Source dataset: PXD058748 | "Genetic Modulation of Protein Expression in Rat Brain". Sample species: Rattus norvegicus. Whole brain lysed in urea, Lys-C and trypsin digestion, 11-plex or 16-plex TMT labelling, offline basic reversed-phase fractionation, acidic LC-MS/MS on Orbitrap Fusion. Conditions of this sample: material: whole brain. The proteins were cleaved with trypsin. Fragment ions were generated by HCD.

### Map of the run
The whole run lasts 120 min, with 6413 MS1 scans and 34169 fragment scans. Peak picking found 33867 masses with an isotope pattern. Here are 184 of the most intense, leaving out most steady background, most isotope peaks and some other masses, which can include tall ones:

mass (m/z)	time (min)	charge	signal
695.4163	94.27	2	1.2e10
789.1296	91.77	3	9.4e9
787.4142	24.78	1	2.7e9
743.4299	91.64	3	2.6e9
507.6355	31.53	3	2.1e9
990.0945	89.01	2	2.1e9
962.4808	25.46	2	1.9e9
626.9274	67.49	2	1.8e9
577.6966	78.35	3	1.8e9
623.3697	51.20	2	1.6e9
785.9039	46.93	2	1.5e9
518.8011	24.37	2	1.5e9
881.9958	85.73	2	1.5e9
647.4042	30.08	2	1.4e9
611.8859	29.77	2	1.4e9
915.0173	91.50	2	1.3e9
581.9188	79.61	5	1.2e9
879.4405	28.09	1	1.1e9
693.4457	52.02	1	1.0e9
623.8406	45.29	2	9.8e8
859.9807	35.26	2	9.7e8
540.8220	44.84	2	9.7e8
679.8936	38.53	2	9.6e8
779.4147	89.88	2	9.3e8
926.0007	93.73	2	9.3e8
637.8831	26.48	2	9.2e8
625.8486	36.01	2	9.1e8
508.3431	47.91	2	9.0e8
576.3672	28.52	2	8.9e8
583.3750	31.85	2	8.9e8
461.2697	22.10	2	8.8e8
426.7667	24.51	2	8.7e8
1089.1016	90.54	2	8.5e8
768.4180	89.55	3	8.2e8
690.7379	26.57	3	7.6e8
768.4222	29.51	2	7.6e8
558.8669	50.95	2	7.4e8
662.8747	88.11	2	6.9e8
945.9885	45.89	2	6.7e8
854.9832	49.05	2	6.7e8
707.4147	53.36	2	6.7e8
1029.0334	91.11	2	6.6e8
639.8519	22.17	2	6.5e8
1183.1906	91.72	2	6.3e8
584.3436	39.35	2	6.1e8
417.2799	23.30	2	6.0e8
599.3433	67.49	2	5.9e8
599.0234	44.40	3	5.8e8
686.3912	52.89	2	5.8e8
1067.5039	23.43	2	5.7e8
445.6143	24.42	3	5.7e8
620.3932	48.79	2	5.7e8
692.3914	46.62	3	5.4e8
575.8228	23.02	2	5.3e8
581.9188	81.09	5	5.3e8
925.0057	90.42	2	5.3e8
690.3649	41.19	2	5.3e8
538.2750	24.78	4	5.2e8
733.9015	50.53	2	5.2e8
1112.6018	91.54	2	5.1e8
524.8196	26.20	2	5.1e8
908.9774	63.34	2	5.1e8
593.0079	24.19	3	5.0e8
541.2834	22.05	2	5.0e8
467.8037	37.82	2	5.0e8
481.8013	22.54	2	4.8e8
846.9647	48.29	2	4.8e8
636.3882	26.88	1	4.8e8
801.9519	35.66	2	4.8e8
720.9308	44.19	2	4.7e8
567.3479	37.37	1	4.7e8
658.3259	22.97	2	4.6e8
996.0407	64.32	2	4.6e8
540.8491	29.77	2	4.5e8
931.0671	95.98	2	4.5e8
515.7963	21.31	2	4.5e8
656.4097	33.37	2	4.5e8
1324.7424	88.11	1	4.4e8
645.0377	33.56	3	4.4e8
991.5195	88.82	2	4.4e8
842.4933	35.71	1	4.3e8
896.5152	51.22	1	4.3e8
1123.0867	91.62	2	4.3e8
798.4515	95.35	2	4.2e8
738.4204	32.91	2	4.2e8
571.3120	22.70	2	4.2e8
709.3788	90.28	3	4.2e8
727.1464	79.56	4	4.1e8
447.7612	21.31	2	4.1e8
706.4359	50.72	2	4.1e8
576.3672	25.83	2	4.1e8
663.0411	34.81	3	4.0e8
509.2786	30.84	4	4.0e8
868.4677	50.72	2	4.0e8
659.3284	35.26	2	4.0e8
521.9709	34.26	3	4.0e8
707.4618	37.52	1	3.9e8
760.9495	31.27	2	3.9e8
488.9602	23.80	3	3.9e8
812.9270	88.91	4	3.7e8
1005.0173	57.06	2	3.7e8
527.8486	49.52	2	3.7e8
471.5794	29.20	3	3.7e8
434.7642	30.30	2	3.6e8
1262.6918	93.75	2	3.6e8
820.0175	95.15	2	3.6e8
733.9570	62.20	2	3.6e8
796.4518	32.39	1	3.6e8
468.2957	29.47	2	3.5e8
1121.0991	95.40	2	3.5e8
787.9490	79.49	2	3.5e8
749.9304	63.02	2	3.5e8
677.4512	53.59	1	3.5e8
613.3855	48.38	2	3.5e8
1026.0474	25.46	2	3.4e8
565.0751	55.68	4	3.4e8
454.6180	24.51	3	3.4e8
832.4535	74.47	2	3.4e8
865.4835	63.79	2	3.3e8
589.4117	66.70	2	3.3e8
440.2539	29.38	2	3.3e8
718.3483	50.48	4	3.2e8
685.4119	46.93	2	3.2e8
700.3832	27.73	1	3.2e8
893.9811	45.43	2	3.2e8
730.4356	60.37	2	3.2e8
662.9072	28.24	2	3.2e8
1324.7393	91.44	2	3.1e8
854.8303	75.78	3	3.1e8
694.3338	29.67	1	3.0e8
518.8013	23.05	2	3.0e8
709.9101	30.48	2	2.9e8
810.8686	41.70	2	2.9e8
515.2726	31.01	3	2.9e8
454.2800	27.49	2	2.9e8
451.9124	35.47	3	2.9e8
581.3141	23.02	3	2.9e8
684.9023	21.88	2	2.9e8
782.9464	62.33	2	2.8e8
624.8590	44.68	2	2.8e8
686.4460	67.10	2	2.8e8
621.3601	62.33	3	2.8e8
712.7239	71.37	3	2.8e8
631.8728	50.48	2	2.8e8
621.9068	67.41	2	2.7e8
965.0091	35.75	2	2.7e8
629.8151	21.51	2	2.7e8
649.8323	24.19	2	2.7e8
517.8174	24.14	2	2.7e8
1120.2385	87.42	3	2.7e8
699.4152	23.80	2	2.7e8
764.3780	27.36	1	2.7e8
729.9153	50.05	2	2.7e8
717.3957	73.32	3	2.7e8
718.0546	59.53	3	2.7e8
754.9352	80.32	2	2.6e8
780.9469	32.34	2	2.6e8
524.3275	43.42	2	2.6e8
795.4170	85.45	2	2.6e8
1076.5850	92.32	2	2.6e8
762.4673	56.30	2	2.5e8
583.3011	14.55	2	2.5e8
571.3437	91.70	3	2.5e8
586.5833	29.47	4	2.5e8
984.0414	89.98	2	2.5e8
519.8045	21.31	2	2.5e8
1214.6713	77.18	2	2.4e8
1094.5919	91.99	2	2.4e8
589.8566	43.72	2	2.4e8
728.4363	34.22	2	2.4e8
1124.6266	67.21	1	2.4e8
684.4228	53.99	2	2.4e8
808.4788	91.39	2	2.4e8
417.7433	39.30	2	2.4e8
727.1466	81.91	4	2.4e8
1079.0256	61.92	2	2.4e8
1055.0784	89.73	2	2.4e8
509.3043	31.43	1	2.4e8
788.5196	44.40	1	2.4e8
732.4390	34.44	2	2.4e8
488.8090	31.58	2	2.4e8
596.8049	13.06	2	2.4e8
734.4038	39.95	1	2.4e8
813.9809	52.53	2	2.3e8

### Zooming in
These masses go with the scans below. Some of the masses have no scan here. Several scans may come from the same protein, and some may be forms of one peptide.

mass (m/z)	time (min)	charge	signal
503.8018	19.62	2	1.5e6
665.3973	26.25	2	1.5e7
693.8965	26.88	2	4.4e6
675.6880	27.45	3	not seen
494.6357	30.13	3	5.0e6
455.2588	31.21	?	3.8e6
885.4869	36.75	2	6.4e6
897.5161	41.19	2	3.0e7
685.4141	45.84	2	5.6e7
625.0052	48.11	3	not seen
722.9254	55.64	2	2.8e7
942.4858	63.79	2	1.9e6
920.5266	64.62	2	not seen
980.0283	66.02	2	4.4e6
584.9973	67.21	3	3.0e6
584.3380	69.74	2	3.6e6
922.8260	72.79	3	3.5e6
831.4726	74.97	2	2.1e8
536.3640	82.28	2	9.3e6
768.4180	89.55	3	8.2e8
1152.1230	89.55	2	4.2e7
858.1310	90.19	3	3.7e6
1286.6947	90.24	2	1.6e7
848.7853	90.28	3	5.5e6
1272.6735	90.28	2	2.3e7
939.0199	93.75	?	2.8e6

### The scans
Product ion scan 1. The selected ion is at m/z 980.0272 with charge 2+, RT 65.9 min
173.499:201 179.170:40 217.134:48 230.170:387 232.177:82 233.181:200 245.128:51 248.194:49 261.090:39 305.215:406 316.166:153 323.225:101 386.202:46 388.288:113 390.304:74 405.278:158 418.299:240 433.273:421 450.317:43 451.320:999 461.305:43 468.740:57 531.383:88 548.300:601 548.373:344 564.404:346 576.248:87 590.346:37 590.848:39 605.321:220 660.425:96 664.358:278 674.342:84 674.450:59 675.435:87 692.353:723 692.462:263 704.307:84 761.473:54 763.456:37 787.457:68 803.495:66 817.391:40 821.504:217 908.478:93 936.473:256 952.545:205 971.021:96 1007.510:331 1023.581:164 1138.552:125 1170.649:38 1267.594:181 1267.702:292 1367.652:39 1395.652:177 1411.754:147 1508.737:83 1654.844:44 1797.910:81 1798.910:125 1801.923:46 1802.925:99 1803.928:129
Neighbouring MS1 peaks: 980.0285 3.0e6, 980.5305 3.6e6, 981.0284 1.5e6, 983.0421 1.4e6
Fragment assignments: int PF-CO (217.134), int PF (245.128), int ME (261.090), whole tag (305.215), int PFA (316.166), a1 (405.278), b1 (433.273), y1 (451.320), b2 (548.300), y2 (564.404), int PFAME (576.248), b3 (605.321), a4 (664.358), b4-H2O (674.342), y3-H2O (674.450), y3-NH3 (675.435), b4 (692.353), y3 (692.462), int PFAMEQ (704.307), y4-H2O (803.495), y4 (821.504), a6 (908.478), b6 (936.473), y5 (952.545), parent-H2O++ (971.021), b7 (1007.510), y6 (1023.581), b8 (1138.552), y7 (1170.649), b9 (1267.594), y8 (1267.702), a10 (1367.652), b10 (1395.652), y10 (1411.754), b11 (1508.737)
Likeliest peptide: [TMTpro]-QDGSPFAMEQIK[TMTpro]
Match confidence: high

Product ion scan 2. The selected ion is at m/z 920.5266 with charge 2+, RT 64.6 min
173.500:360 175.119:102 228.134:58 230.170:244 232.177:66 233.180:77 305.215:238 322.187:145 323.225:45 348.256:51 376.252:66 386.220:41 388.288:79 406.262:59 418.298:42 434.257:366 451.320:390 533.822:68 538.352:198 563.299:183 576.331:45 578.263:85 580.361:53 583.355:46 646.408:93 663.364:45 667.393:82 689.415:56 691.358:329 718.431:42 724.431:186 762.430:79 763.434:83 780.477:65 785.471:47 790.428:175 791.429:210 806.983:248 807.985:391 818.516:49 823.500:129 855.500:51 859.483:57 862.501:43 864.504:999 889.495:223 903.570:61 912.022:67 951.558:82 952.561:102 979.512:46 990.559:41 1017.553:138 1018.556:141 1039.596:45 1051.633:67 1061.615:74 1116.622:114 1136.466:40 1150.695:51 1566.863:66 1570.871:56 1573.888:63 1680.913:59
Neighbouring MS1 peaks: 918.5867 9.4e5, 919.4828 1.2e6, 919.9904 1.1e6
Fragment assignments: whole tag (305.215), a1 (406.262), b1 (434.257), y1 (451.320), y2 (538.352), b2 (563.299), a3 (663.364), b3 (691.358), y3 (724.431), a4 (762.430), b4 (790.428), y4 (823.500), b5 (889.495), y5 (951.558), b6 (1017.553), b6 isotope (1018.556), b7 (1116.622)
Likeliest peptide: [TMTpro]-EEQVVQVWSK[TMTpro]
Match confidence: high

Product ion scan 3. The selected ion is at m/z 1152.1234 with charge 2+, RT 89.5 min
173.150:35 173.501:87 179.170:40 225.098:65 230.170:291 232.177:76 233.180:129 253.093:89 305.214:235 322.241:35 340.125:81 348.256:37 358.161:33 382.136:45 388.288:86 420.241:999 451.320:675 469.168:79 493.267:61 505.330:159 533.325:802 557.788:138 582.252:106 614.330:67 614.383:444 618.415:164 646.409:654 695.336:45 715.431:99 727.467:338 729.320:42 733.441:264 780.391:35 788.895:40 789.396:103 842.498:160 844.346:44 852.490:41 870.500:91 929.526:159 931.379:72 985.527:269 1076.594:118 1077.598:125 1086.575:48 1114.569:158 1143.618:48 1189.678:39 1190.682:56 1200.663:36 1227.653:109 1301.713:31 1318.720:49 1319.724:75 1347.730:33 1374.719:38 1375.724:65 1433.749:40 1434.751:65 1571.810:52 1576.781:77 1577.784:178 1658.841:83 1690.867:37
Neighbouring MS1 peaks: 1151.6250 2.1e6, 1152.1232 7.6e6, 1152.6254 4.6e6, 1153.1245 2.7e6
Fragment assignments: int SH (225.098), int HD (253.093), whole tag (305.214), int SHD (340.125), int DEL (358.161), int HDE (382.136), b1 (420.241), y1 (451.320), int SHDE (469.168), a2 (505.330), b2 (533.325), b7++ (557.788), b8++ (614.330), y2 (614.383), a3 (618.415), b3 (646.409), b4-H2O (715.431), y3 (727.467), b4 (733.441), b11++ (788.895), y4 (842.498), b5-H2O (852.490), b5 (870.500), y5 (929.526), b6 (985.527), y6 (1076.594), y6 isotope (1077.598), a7 (1086.575), b7 (1114.569), parent-NH3++ (1143.618), y7 (1189.678), y7 isotope (1190.682), b8 (1227.653), y8 (1318.720), y8 isotope (1319.724), b9 (1374.719), y9 (1433.749), y9 isotope (1434.751), b11 (1576.781)
Likeliest peptide: [TMTpro]-DLISHDELFSDIYK[TMTpro]
Match confidence: high

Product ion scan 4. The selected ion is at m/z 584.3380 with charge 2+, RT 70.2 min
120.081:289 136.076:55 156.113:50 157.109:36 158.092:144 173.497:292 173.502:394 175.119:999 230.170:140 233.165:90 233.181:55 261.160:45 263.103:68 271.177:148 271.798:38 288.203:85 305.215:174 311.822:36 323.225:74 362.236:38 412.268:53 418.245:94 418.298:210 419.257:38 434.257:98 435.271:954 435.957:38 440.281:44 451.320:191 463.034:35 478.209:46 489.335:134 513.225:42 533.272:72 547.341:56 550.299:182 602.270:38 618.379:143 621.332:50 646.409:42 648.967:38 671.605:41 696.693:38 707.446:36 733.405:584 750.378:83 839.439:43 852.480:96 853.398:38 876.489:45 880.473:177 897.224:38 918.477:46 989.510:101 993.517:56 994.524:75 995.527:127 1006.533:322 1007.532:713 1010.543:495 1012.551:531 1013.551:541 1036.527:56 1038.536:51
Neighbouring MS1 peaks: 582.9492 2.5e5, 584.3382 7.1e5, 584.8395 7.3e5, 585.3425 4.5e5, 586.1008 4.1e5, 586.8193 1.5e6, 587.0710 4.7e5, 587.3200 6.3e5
Fragment assignments: immonium F (120.081), y1-H2O (157.109), y1-NH3 (158.092), y1 (175.119), int FI-CO (233.165), int FI (261.160), int DF (263.103), y2-NH3 (271.177), y2 (288.203), whole tag (305.215), y3-NH3 (418.245), b1 (434.257), y3 (435.271), y4-NH3 (533.272), b2 (547.341), y4 (550.299), b3 (618.379), y5 (621.332), b4 (733.405), a5 (852.480), b5 (880.473)
Likeliest peptide: [TMTpro]-ELADFIR
Match confidence: high

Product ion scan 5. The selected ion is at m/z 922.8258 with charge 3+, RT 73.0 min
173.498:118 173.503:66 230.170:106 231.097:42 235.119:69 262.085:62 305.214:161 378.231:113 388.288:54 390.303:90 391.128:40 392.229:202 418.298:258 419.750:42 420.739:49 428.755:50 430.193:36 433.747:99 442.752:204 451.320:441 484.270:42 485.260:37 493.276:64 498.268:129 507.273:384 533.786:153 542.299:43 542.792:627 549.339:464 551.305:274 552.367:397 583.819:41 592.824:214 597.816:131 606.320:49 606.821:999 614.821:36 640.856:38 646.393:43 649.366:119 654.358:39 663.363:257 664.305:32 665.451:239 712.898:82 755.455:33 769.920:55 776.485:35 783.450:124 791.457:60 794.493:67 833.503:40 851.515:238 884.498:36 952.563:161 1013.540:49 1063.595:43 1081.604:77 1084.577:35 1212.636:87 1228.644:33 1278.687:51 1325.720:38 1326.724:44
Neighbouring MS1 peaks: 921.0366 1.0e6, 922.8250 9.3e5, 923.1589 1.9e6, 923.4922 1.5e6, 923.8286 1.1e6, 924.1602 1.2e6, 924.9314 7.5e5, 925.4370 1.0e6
Fragment assignments: int TE (231.097), int PH (235.119), int NM[Oxidation] (262.085), whole tag (305.214), a1 (390.303), int NM[Oxidation]E (391.128), b4++ (392.229), b1 (418.298), int TEAQ (430.193), b5-H2O++ (433.747), b5++ (442.752), y1 (451.320), b6-H2O++ (498.268), b6++ (507.273), b7-H2O++ (533.786), b7++ (542.792), b2 (549.339), y2 (552.367), b8-H2O++ (597.816), b8++ (606.821), y8++ (614.821), b3 (646.393), b9-H2O++ (654.358), b9++ (663.363), int PHTEAQ (664.305), y3 (665.451), b10++ (712.898), a4 (755.455), b11++ (769.920), y4-H2O (776.485), b4 (783.450), y4 (794.493), y5-H2O (833.503), y5 (851.515), b5 (884.498), y6 (952.563), b6 (1013.540), y7-H2O (1063.595), y7 (1081.604), b7 (1084.577), b8 (1212.636), y8 (1228.644), y9-CH4SO (1278.687), b9 (1325.720), b9 isotope (1326.724)
Likeliest peptide: [TMTpro]-IMPHTEAQIVNM[Oxidation]ETGELTK[TMTpro]
Match confidence: high

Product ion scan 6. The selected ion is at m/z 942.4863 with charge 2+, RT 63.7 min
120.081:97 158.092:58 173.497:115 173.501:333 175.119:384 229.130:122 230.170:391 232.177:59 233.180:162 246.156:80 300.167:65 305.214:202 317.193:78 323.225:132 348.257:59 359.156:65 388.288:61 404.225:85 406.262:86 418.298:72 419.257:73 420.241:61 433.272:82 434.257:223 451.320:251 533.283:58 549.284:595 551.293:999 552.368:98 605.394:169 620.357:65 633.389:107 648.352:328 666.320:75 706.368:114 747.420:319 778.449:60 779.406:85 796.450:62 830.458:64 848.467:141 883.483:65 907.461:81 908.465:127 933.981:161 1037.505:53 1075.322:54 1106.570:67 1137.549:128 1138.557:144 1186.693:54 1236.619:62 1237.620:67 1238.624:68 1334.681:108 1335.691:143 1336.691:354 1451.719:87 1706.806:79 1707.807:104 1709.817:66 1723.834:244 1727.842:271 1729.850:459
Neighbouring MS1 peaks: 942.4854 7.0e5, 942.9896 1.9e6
Fragment assignments: immonium F (120.081), y1-NH3 (158.092), y1 (175.119), y2-NH3 (229.130), y2 (246.156), y3-NH3 (300.167), whole tag (305.214), y3 (317.193), int TEQ (359.156), y4 (404.225), a1 (406.262), b1 (434.257), y5-H2O (533.283), b2 (549.284), y5 (551.293), a3 (620.357), b3 (648.352), y6 (666.320), b4 (747.420), y7 (779.406), b5-H2O (830.458), b5 (848.467), y8 (907.461), parent-NH3++ (933.981), y10 (1137.549), y10 isotope (1138.557), y11 (1236.619), y11 isotope (1237.620), y11 2nd isotope (1238.624), y12 (1335.691)
Likeliest peptide: [TMTpro]-EDVVTEQIDFSAAR
Match confidence: high

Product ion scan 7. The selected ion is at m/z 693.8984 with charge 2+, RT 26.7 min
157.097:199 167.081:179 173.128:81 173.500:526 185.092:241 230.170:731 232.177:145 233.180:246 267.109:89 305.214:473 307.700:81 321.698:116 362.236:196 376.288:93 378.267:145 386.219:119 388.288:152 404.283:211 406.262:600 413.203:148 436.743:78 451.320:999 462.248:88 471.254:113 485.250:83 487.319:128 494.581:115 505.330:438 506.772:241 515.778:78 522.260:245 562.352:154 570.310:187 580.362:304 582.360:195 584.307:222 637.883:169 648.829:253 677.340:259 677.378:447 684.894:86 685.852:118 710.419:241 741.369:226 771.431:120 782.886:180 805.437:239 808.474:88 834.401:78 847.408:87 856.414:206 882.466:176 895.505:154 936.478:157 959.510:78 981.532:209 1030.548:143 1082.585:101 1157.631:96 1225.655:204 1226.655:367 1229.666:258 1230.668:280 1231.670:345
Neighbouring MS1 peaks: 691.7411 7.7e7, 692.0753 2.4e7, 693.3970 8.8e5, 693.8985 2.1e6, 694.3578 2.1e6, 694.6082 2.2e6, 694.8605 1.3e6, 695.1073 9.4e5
Fragment assignments: whole tag (305.214), a1 (378.267), b1 (406.262), y1 (451.320), b2-H2O (487.319), b2 (505.330), b3 (562.352), y2 (582.360), b4 (677.378), parent-H2O++ (684.894), y3 (710.419), b5 (805.437), y5 (882.466), b6 (936.478), y6 (981.532)
Likeliest peptide: [TMTpro]-TVGDQMK[TMTpro]
Match confidence: high

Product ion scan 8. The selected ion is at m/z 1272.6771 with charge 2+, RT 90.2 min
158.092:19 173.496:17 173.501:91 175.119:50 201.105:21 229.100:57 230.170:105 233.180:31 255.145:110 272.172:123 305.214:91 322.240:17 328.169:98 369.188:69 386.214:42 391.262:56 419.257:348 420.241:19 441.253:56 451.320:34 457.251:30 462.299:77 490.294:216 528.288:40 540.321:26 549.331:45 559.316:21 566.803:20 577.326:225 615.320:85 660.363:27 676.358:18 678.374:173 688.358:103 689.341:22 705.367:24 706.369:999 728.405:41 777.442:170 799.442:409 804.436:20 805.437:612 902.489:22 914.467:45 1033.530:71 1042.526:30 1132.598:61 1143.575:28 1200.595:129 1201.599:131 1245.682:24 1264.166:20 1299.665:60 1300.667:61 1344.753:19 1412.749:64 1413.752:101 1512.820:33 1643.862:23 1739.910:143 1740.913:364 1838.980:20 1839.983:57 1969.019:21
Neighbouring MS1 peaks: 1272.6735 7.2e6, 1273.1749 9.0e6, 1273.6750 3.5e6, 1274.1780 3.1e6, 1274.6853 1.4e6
Fragment assignments: y1-NH3 (158.092), y1 (175.119), int PM-CO (201.105), int PM (229.100), y2-NH3 (255.145), y2 (272.172), whole tag (305.214), int VPM (328.169), y3-NH3 (369.188), y3 (386.214), a1 (391.262), b1 (419.257), int PMVL (441.253), y4 (457.251), a2 (462.299), b2 (490.294), y5 (528.288), int PMVLV (540.321), a3 (549.331), b3-H2O (559.316), b3 (577.326), y6 (615.320), a4 (678.374), b4-H2O (688.358), b4-NH3 (689.341), b4 (706.369), y7 (728.405), a5 (777.442), y8 (799.442), b5 (805.437), b6 (902.489), y9 (914.467), b7 (1033.530), y10 (1042.526), b8 (1132.598), y11 (1143.575), y12 (1200.595), y12 isotope (1201.599), b9 (1245.682), parent-NH3++ (1264.166), y13 (1299.665), y13 isotope (1300.667), b10 (1344.753), y14 (1412.749), y14 isotope (1413.752), y17 (1739.910), y18 (1838.980)
Likeliest peptide: [TMTpro]-NASEVPMVLVGTQDAISAANPR
Match confidence: high

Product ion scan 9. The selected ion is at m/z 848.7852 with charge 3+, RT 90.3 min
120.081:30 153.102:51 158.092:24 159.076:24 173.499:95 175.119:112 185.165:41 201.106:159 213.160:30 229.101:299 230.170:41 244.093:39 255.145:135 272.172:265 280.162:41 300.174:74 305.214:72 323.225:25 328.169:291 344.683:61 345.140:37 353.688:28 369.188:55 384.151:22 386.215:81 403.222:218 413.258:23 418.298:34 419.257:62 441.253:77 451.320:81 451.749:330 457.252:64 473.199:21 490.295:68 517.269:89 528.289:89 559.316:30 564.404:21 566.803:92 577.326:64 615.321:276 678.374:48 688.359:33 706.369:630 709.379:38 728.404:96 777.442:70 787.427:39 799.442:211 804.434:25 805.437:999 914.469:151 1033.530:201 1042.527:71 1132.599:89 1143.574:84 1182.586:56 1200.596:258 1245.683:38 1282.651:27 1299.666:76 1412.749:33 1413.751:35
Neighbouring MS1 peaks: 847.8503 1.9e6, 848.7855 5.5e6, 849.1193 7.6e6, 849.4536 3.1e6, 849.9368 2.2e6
The same neutral mass as scan 8, in a different charge state and at about the same time. Shared peaks include scan 8's y7, y8, y9, y10, y11, y12, y13 and y14.
Fragment assignments: y1-NH3 (158.092), int AS (159.076), y1 (175.119), int VL-CO (185.165), int PM-CO (201.106), int VL (213.160), int PM (229.101), int QD (244.093), y2-NH3 (255.145), y2 (272.172), whole tag (305.214), int VPM (328.169), int TQD (345.140), y3-NH3 (369.188), y3 (386.215), b1 (419.257), int PMVL (441.253), y4 (457.252), b2 (490.295), y5 (528.289), b3-H2O (559.316), b3 (577.326), y6 (615.321), a4 (678.374), b4-H2O (688.359), b4 (706.369), y7 (728.404), a5 (777.442), b5-H2O (787.427), y8 (799.442), b5 (805.437), y9 (914.469), b7 (1033.530), y10 (1042.527), b8 (1132.599), y11 (1143.574), y12-H2O (1182.586), y12 (1200.596), b9 (1245.683), y13 (1299.666), y14 (1412.749), y14 isotope (1413.751)
Likeliest peptide: [TMTpro]-NASEVPMVLVGTQDAISAANPR
Match confidence: high

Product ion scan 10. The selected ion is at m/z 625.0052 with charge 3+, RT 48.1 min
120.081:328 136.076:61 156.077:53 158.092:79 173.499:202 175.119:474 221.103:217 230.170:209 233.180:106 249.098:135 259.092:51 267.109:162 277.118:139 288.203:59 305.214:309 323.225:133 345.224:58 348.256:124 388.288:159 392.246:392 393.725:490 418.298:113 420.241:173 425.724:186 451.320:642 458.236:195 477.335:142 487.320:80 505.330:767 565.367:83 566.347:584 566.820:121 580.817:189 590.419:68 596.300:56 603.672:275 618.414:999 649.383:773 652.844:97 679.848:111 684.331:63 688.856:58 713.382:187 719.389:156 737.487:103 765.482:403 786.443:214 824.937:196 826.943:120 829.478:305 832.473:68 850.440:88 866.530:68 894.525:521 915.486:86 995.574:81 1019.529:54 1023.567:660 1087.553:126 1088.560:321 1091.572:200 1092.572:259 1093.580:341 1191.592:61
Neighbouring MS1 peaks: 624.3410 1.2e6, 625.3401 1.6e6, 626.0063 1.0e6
Fragment assignments: immonium F (120.081), int EH-H2O (249.098), int EE (259.092), int EH (267.109), int FE (277.118), whole tag (305.214), b1 (392.246), y4-CH4SO++ (393.725), y4++ (425.724), y1 (451.320), a2 (477.335), b2-H2O (487.320), b2 (505.330), y2 (566.347), b7++ (580.817), a3 (590.419), parent-CH4SO+++ (603.672), b3 (618.414), y3-CH4SO (649.383), y3 (713.382), a4 (737.487), b4 (765.482), y4-CH4SO (786.443), y4 (850.440), a5 (866.530), b5 (894.525), y5-CH4SO (915.486), a6 (995.574), b6 (1023.567), y7-CH4SO (1191.592)
Likeliest peptide: [TMTpro]-SIIFEEHM[Oxidation]DK[TMTpro]
Match confidence: high

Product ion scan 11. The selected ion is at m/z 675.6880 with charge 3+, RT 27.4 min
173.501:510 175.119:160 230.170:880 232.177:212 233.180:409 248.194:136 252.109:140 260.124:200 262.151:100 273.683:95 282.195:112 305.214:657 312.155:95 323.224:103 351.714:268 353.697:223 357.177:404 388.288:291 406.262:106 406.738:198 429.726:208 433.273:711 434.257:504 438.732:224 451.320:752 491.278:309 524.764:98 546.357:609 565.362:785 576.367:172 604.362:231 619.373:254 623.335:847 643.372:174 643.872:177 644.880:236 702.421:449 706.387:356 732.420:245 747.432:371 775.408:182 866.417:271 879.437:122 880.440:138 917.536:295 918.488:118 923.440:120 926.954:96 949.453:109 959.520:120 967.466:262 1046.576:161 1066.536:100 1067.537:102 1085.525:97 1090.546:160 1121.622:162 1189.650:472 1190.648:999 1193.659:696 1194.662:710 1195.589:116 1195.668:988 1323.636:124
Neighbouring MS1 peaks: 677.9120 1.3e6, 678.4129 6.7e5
Fragment assignments: whole tag (305.214), y3++ (351.714), int VEQ (357.177), b1 (433.273), y1 (451.320), b2 (546.357), y2 (565.362), y3 (702.421), b3 (706.387), b4 (866.417), b5-H2O (949.453), y5 (959.520), b5 (967.466), b6 (1066.536), b6 isotope (1067.537), b8 (1323.636)
Likeliest peptide: [TMTpro]-QLC[Carbamidomethyl]C[Carbamidomethyl]TVEQHNK[TMTpro]
Match confidence: high

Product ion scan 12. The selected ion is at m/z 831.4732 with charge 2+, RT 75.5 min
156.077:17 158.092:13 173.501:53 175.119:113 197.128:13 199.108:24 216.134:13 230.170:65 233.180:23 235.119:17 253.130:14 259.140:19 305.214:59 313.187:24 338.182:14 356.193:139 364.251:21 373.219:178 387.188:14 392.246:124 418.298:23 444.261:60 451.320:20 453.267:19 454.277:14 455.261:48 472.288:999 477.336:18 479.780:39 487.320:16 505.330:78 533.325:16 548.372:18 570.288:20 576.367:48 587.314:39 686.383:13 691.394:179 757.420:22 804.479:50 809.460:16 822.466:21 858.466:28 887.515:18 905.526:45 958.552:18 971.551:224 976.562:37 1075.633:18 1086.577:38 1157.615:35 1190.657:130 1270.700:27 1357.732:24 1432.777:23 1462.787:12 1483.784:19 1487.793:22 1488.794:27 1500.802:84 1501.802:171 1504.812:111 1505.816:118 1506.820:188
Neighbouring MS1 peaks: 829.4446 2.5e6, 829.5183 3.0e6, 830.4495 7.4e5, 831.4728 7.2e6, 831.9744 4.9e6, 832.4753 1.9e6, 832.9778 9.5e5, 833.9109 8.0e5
Fragment assignments: y1-NH3 (158.092), y1 (175.119), int VP (197.128), int PT (199.108), y2-NH3 (259.140), whole tag (305.214), y3-NH3 (356.193), a1 (364.251), y3 (373.219), int TAVD (387.188), b1 (392.246), y4-H2O (454.277), y4-NH3 (455.261), y4 (472.288), a2 (477.336), b2-H2O (487.320), b2 (505.330), a3 (548.372), y5-NH3 (570.288), b3 (576.367), y5 (587.314), y6 (686.383), b4 (691.394), y7 (757.420), b5 (804.479), parent-H2O++ (822.466), y8 (858.466), b6-H2O (887.515), b6 (905.526), b7-H2O (958.552), y9 (971.551), b7 (976.562), b8 (1075.633), y10 (1086.577), y11 (1157.615), b9 (1190.657), y12 (1270.700)
Likeliest peptide: [TMTpro]-SLADLTAVDVPTR
Match confidence: high

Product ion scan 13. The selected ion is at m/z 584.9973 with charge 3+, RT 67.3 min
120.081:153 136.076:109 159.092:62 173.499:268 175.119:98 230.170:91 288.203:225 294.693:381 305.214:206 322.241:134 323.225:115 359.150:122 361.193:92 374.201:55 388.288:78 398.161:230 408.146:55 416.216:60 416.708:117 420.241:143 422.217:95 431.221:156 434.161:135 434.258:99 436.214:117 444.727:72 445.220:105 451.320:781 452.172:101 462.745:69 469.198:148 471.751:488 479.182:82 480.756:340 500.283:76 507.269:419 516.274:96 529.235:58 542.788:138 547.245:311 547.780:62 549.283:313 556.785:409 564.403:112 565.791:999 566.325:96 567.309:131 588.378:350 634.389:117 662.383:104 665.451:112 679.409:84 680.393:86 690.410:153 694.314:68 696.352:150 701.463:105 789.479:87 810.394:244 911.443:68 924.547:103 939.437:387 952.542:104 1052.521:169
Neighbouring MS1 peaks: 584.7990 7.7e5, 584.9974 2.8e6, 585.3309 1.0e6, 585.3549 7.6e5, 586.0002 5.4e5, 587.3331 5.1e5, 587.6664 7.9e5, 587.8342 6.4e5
Fragment assignments: immonium F (120.081), y2++ (294.693), whole tag (305.214), b1 (434.258), y1 (451.320), b2 (549.283), y2 (588.378), b3 (696.352), y3 (701.463), b4 (810.394), a5 (911.443), b5 (939.437), b6 (1052.521)
Likeliest peptide: [TMTpro]-EDFNELLHK[TMTpro]
Match confidence: high

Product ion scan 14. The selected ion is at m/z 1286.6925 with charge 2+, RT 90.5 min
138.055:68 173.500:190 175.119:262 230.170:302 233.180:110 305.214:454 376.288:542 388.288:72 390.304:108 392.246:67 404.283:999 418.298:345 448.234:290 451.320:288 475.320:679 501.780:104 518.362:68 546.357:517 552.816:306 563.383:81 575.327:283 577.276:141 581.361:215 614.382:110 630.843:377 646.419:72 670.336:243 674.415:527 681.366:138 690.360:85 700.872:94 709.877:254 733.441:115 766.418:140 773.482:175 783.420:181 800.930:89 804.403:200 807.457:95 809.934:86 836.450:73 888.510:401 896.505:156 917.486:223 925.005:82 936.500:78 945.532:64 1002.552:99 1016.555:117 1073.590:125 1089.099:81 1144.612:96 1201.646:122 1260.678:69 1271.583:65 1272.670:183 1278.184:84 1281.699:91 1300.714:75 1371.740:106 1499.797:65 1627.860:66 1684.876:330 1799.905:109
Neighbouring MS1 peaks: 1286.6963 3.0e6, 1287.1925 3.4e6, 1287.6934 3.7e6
Fragment assignments: y1 (175.119), whole tag (305.214), a1 (376.288), b1 (404.283), y3 (448.234), b2 (475.320), a3 (518.362), b3 (546.357), y4 (577.276), a4 (646.419), b4 (674.415), y5 (690.360), b5 (773.482), y6 (804.403), b6 (888.510), y7 (917.486), b7 (945.532), b8 (1002.552), y8 (1016.555), b9 (1073.590), y9 (1144.612), b10 (1201.646), y10 (1272.670), parent-NH3++ (1278.184), b11 (1300.714), y11 (1371.740), y12 (1499.797), y14 (1627.860), y15 (1684.876), y16 (1799.905)
Likeliest peptide: [TMTpro]-VAAQVDGGAQVQQVLNIEC[Carbamidomethyl]LR
Match confidence: high

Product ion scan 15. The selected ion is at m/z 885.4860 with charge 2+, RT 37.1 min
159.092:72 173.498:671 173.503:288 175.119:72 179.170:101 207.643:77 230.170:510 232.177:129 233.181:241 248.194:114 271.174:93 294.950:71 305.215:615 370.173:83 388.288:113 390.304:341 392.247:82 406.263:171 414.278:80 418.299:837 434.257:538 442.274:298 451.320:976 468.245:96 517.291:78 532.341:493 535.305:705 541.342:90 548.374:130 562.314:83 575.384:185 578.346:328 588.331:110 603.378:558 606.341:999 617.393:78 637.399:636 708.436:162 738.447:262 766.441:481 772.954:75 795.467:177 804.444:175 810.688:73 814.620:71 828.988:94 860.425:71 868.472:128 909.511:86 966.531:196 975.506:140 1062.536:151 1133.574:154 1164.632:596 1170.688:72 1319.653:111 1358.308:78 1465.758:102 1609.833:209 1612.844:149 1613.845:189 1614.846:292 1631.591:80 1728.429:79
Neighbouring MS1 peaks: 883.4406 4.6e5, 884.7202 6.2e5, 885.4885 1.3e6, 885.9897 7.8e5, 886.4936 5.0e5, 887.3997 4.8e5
Fragment assignments: immonium W (159.092), whole tag (305.215), int PTGN (370.173), a1 (406.263), b1 (434.257), y1 (451.320), b2-H2O (517.291), b2 (535.305), a3 (578.346), b3-H2O (588.331), b3 (606.341), y2 (637.399), y3 (708.436), y4 (795.467), b5 (804.444), y5 (909.511), y6 (966.531), b7 (975.506), b8 (1062.536), b9 (1133.574), y8 (1164.632), b10 (1319.653)
Likeliest peptide: [TMTpro]-ETAPTGNSAWK[TMTpro]
Match confidence: high

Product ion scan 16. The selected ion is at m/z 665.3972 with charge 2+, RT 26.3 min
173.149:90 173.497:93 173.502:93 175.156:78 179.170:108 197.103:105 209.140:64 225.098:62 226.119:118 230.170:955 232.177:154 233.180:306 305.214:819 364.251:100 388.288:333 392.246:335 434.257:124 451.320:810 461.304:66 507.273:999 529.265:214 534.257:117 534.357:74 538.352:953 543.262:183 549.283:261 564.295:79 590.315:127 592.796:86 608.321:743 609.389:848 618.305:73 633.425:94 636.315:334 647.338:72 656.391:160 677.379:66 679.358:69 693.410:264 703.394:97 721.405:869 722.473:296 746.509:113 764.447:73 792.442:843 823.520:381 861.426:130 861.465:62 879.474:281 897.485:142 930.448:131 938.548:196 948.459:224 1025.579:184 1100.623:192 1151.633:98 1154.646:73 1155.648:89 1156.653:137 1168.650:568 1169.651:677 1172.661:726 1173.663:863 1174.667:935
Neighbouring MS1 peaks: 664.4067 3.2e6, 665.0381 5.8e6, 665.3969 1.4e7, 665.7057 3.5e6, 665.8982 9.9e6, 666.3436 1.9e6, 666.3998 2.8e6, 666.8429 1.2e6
Fragment assignments: whole tag (305.214), a1 (364.251), b1 (392.246), y1 (451.320), b2 (507.273), y2 (538.352), b3-H2O (590.315), b3 (608.321), y3 (609.389), parent-H2O++ (656.391), a4 (693.410), b4-H2O (703.394), b4 (721.405), y4 (722.473), a5 (764.447), b5 (792.442), y5 (823.520), b6-H2O (861.465), b6 (879.474), y6 (938.548)
Likeliest peptide: [TMTpro]-SDTLASK[TMTpro]
Match confidence: high

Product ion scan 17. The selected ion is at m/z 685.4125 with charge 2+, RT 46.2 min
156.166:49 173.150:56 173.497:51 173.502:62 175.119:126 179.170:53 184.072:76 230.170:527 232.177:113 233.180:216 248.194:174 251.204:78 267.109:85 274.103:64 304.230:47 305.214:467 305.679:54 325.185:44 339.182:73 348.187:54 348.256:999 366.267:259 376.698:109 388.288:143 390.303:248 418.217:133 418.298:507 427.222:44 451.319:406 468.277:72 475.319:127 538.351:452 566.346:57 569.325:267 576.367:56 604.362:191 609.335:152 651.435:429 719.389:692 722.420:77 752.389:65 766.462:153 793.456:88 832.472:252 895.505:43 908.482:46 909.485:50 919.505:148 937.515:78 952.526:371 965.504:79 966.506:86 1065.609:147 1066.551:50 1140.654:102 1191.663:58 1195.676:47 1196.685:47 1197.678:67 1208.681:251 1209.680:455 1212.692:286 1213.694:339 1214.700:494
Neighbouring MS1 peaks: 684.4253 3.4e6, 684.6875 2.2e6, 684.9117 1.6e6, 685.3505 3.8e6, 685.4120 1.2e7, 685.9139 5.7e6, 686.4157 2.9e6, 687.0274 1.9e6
Fragment assignments: whole tag (305.214), a1 (390.303), b1 (418.298), y1 (451.319), b2 (475.319), y2 (538.351), a3 (576.367), b3 (604.362), y3 (651.435), b4 (719.389), y4 (766.462), b5 (832.472), y5 (895.505), b6 (919.505), y6 (952.526)
Likeliest peptide: [TMTpro]-LGEDLSK[TMTpro]
Match confidence: fairly high
Alternative assignments: [TMTpro]-LGEDISK[TMTpro], very low

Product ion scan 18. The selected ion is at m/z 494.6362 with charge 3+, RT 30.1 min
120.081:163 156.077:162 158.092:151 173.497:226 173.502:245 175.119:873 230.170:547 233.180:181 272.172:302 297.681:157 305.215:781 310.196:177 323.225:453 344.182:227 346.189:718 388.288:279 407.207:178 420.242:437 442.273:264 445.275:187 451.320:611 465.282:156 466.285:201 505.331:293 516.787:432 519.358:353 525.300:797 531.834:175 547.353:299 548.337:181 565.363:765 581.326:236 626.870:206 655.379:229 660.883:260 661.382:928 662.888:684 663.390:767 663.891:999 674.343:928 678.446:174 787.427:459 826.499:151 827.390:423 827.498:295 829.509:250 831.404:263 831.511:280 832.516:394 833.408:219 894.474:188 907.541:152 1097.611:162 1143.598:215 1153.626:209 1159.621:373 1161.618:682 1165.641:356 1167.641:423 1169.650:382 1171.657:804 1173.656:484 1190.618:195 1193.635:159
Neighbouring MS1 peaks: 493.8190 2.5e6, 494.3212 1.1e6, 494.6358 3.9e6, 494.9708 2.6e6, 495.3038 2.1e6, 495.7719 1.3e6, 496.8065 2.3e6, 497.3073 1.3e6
Fragment assignments: whole tag (305.215), b3++ (346.189), b1 (420.242), y1 (451.320), y6++ (531.834), y2-H2O (547.353), y2 (565.363), b3-NH3 (674.343), y3 (678.446), b4-NH3 (787.427)
Likeliest peptide: [TMTpro]-DRDLINK[TMTpro]
Match confidence: high

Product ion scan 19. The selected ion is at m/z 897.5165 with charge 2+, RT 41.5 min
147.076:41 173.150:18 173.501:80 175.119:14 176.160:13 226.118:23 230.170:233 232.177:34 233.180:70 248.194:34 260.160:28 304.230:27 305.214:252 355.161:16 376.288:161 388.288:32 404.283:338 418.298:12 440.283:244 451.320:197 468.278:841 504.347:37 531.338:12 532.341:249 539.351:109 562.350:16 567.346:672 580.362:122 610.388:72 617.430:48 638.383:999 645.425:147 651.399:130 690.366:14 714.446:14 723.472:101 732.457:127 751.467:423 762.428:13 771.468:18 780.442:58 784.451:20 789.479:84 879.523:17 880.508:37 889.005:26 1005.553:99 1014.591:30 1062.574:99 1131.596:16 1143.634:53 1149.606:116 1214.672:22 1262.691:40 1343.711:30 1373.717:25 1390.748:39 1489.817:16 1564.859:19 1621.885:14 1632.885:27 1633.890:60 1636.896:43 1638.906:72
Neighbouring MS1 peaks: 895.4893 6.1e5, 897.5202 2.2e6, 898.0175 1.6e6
Fragment assignments: whole tag (305.214), int PQE (355.161), a1 (376.288), b1 (404.283), y1 (451.320), a2 (504.347), b2 (532.341), y2-H2O (562.350), y2 (580.362), a3 (617.430), b3 (645.425), y3 (651.399), b4-H2O (714.446), b4 (732.457), y4-H2O (762.428), b5-H2O (771.468), y4 (780.442), b5 (789.479), parent-NH3++ (889.005), y6 (1005.553), b7 (1014.591), y7 (1062.574), y8-H2O (1131.596), b8 (1143.634), y8 (1149.606), b9 (1214.672), y9 (1262.691), b10 (1343.711), y10-NH3 (1373.717), y10 (1390.748)
Likeliest peptide: [TMTpro]-VQLSGPQEAEK[TMTpro]
Match confidence: high

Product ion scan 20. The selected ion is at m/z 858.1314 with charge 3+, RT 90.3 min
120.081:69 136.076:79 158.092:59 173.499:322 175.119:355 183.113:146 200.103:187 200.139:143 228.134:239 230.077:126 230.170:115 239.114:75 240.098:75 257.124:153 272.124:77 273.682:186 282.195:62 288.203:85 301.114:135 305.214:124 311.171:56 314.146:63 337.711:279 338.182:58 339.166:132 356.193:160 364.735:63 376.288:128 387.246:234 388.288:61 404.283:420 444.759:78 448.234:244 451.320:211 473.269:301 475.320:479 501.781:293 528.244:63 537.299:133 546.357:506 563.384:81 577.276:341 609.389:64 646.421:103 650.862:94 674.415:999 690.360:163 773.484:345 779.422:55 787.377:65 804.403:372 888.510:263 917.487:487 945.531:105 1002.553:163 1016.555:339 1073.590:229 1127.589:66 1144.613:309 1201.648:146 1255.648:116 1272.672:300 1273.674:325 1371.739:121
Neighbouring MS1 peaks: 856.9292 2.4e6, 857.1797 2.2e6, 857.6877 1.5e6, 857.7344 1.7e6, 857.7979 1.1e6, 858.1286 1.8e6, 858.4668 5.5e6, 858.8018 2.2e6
Same neutral mass as scan 14, at another charge and at about the same time. Recurring here: that scan's y4, y5, y6, y7, y8, y9, y10 and y11.
Fragment assignments: y1-NH3 (158.092), y1 (175.119), int AQ (200.103), int QV-CO (200.139), int QV (228.134), int DGG (230.077), int QQ (257.124), int VDG (272.124), y2 (288.203), int DGGA (301.114), whole tag (305.214), int GGAQ (314.146), int QVQ (356.193), a1 (376.288), b1 (404.283), y3 (448.234), b2 (475.320), b3 (546.357), y4 (577.276), a4 (646.421), b4 (674.415), y5 (690.360), b5 (773.484), y6-NH3 (787.377), y6 (804.403), b6 (888.510), y7 (917.487), b7 (945.531), b8 (1002.553), y8 (1016.555), b9 (1073.590), y9-NH3 (1127.589), y9 (1144.613), b10 (1201.648), y10-NH3 (1255.648), y10 (1272.672), y10 isotope (1273.674), y11 (1371.739)
Likeliest peptide: [TMTpro]-VAAQVDGGAQVQQVLNIEC[Carbamidomethyl]LR
Match confidence: high

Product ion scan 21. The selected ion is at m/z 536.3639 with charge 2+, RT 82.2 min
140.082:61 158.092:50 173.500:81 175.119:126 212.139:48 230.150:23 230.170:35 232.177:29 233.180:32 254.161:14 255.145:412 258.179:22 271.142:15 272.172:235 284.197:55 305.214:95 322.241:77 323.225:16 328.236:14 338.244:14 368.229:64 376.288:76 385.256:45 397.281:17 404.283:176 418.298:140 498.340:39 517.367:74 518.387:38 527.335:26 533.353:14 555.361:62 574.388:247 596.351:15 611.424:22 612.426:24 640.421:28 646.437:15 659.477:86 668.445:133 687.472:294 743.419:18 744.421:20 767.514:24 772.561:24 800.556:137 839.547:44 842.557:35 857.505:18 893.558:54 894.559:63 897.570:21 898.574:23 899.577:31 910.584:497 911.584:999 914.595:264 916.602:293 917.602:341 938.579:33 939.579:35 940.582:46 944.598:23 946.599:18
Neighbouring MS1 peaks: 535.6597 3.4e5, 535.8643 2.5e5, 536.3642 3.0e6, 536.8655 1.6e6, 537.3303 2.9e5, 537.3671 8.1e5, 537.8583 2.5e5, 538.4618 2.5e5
Fragment assignments: y1-NH3 (158.092), y1 (175.119), y2-H2O (254.161), y2-NH3 (255.145), y2 (272.172), int AVI (284.197), whole tag (305.214), y3-NH3 (368.229), a1 (376.288), y3 (385.256), int AVIL (397.281), b1 (404.283), y4 (498.340), b3 (574.388), a4 (659.477), y6 (668.445), b4 (687.472), a5 (772.561), b5 (800.556)
Likeliest peptide: [TMTpro]-VAVILPR
Match confidence: fairly high

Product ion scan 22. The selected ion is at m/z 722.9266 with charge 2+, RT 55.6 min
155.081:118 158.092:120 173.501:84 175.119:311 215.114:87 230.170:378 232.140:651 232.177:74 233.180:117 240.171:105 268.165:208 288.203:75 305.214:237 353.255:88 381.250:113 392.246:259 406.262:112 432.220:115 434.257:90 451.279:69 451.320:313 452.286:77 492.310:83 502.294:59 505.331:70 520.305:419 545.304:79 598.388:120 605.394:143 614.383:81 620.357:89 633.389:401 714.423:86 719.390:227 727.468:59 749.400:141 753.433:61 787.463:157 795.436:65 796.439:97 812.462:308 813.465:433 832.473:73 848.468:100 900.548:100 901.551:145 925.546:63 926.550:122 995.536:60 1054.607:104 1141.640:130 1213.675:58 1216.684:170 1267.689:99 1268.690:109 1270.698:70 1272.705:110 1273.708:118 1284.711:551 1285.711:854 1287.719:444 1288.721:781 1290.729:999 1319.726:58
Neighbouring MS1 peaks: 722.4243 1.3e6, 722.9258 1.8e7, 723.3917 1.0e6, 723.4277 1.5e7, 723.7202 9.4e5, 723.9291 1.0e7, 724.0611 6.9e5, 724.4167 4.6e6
Fragment assignments: y1-NH3 (158.092), y1 (175.119), y2-NH3 (215.114), y2 (232.140), int LPG (268.165), whole tag (305.214), int LPGI (381.250), b1 (392.246), y4 (432.220), int PGIIA (452.286), a2 (492.310), b2-H2O (502.294), b2 (520.305), y5 (545.304), a3 (605.394), b3 (633.389), b5 (787.463), y8-NH3 (795.436), y8 (812.462), b6 (900.548), y9 (925.546)
Likeliest peptide: [TMTpro]-SQLPGIIAEGR
Match confidence: high

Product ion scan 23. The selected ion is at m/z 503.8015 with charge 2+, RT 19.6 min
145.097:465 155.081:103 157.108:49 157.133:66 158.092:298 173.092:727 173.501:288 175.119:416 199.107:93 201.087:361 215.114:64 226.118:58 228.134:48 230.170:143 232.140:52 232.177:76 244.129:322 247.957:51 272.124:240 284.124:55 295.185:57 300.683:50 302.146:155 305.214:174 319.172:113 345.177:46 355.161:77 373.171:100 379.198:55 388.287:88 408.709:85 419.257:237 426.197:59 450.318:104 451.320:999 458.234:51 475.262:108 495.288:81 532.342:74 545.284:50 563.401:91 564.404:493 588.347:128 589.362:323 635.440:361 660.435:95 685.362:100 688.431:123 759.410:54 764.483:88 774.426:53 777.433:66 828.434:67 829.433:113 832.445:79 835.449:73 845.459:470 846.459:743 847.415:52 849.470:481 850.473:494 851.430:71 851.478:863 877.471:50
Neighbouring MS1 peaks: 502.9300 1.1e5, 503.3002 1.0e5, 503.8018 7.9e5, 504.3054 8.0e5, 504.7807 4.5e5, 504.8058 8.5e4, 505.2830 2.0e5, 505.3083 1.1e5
Fragment assignments: y1-H2O (157.108), y1-NH3 (158.092), y1 (175.119), y2-NH3 (215.114), y2 (232.140), y3-NH3 (302.146), whole tag (305.214), y3 (319.172), b1 (419.257), y5-NH3 (458.234), y5 (475.262), parent-NH3++ (495.288), b2 (532.342), y6 (588.347), b3 (589.362), a4 (660.435), b4 (688.431)
Likeliest peptide: [TMTpro]-NLGVSGR
Match confidence: high

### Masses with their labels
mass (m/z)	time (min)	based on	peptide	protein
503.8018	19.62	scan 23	[TMTpro]-NLGVSGR	Dync1h1
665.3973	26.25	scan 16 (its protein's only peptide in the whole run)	[TMTpro]-SDTLASK[TMTpro]	Lrpap1 (rests on one peptide)
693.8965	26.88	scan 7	[TMTpro]-TVGDQMK[TMTpro]	Prpf6
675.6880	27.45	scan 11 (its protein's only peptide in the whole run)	[TMTpro]-QLC[Carbamidomethyl]C[Carbamidomethyl]TVEQHNK[TMTpro]	Gcc2 (rests on one peptide)
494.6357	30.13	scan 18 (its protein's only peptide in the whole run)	[TMTpro]-DRDLINK[TMTpro]	Tmem63c (rests on one peptide)
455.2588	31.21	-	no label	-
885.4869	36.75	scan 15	[TMTpro]-ETAPTGNSAWK[TMTpro]	Cracdl
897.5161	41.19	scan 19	[TMTpro]-VQLSGPQEAEK[TMTpro]	Cops3
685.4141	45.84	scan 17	[TMTpro]-LGEDLSK[TMTpro]	Dync1h1
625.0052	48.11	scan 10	[TMTpro]-SIIFEEHM[Oxidation]DK[TMTpro]	Hibch
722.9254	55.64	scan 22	[TMTpro]-SQLPGIIAEGR	Antithrombin-III (A6ID68)
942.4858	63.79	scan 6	[TMTpro]-EDVVTEQIDFSAAR	Pakap
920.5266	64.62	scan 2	[TMTpro]-EEQVVQVWSK[TMTpro]	Prrc2c
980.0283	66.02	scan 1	[TMTpro]-QDGSPFAMEQIK[TMTpro]	Hibch
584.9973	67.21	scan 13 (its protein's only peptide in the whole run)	[TMTpro]-EDFNELLHK[TMTpro]	Wdr17 (rests on one peptide)
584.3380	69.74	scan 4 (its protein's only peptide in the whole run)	[TMTpro]-ELADFIR	Fcho1 (rests on one peptide)
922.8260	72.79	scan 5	[TMTpro]-IMPHTEAQIVNM[Oxidation]ETGELTK[TMTpro]	Acsf2
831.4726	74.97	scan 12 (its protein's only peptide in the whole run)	[TMTpro]-SLADLTAVDVPTR	Ndufs3 (rests on one peptide)
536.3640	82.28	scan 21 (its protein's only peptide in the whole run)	[TMTpro]-VAVILPR	Acsm4 (rests on one peptide)
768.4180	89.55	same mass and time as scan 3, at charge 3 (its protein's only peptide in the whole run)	[TMTpro]-DLISHDELFSDIYK[TMTpro]	Tpt1 (rests on one peptide)
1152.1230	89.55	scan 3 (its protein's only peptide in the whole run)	[TMTpro]-DLISHDELFSDIYK[TMTpro]	Tpt1 (rests on one peptide)
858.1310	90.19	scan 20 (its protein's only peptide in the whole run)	[TMTpro]-VAAQVDGGAQVQQVLNIEC[Carbamidomethyl]LR	Ap2a1 (rests on one peptide)
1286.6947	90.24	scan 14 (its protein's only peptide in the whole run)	[TMTpro]-VAAQVDGGAQVQQVLNIEC[Carbamidomethyl]LR	Ap2a1 (rests on one peptide)
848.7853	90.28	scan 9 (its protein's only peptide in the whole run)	[TMTpro]-NASEVPMVLVGTQDAISAANPR	Agap3 (rests on one peptide)
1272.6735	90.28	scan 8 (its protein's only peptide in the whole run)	[TMTpro]-NASEVPMVLVGTQDAISAANPR	Agap3 (rests on one peptide)
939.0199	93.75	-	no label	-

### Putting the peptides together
- Scans 1 and 10: 2 peptides of 3-hydroxyisobutyryl-CoA hydrolase, mitochondrial (Hibch, Q5XIE6). These scans cover residues 257-266 and 285-296 of its 385 residues.
- Scans 17 and 23: 2 peptides of Cytoplasmic dynein 1 heavy chain 1 (Dync1h1, P38650). These scans cover residues 708-714 and 1070-1076 of its 4644 residues.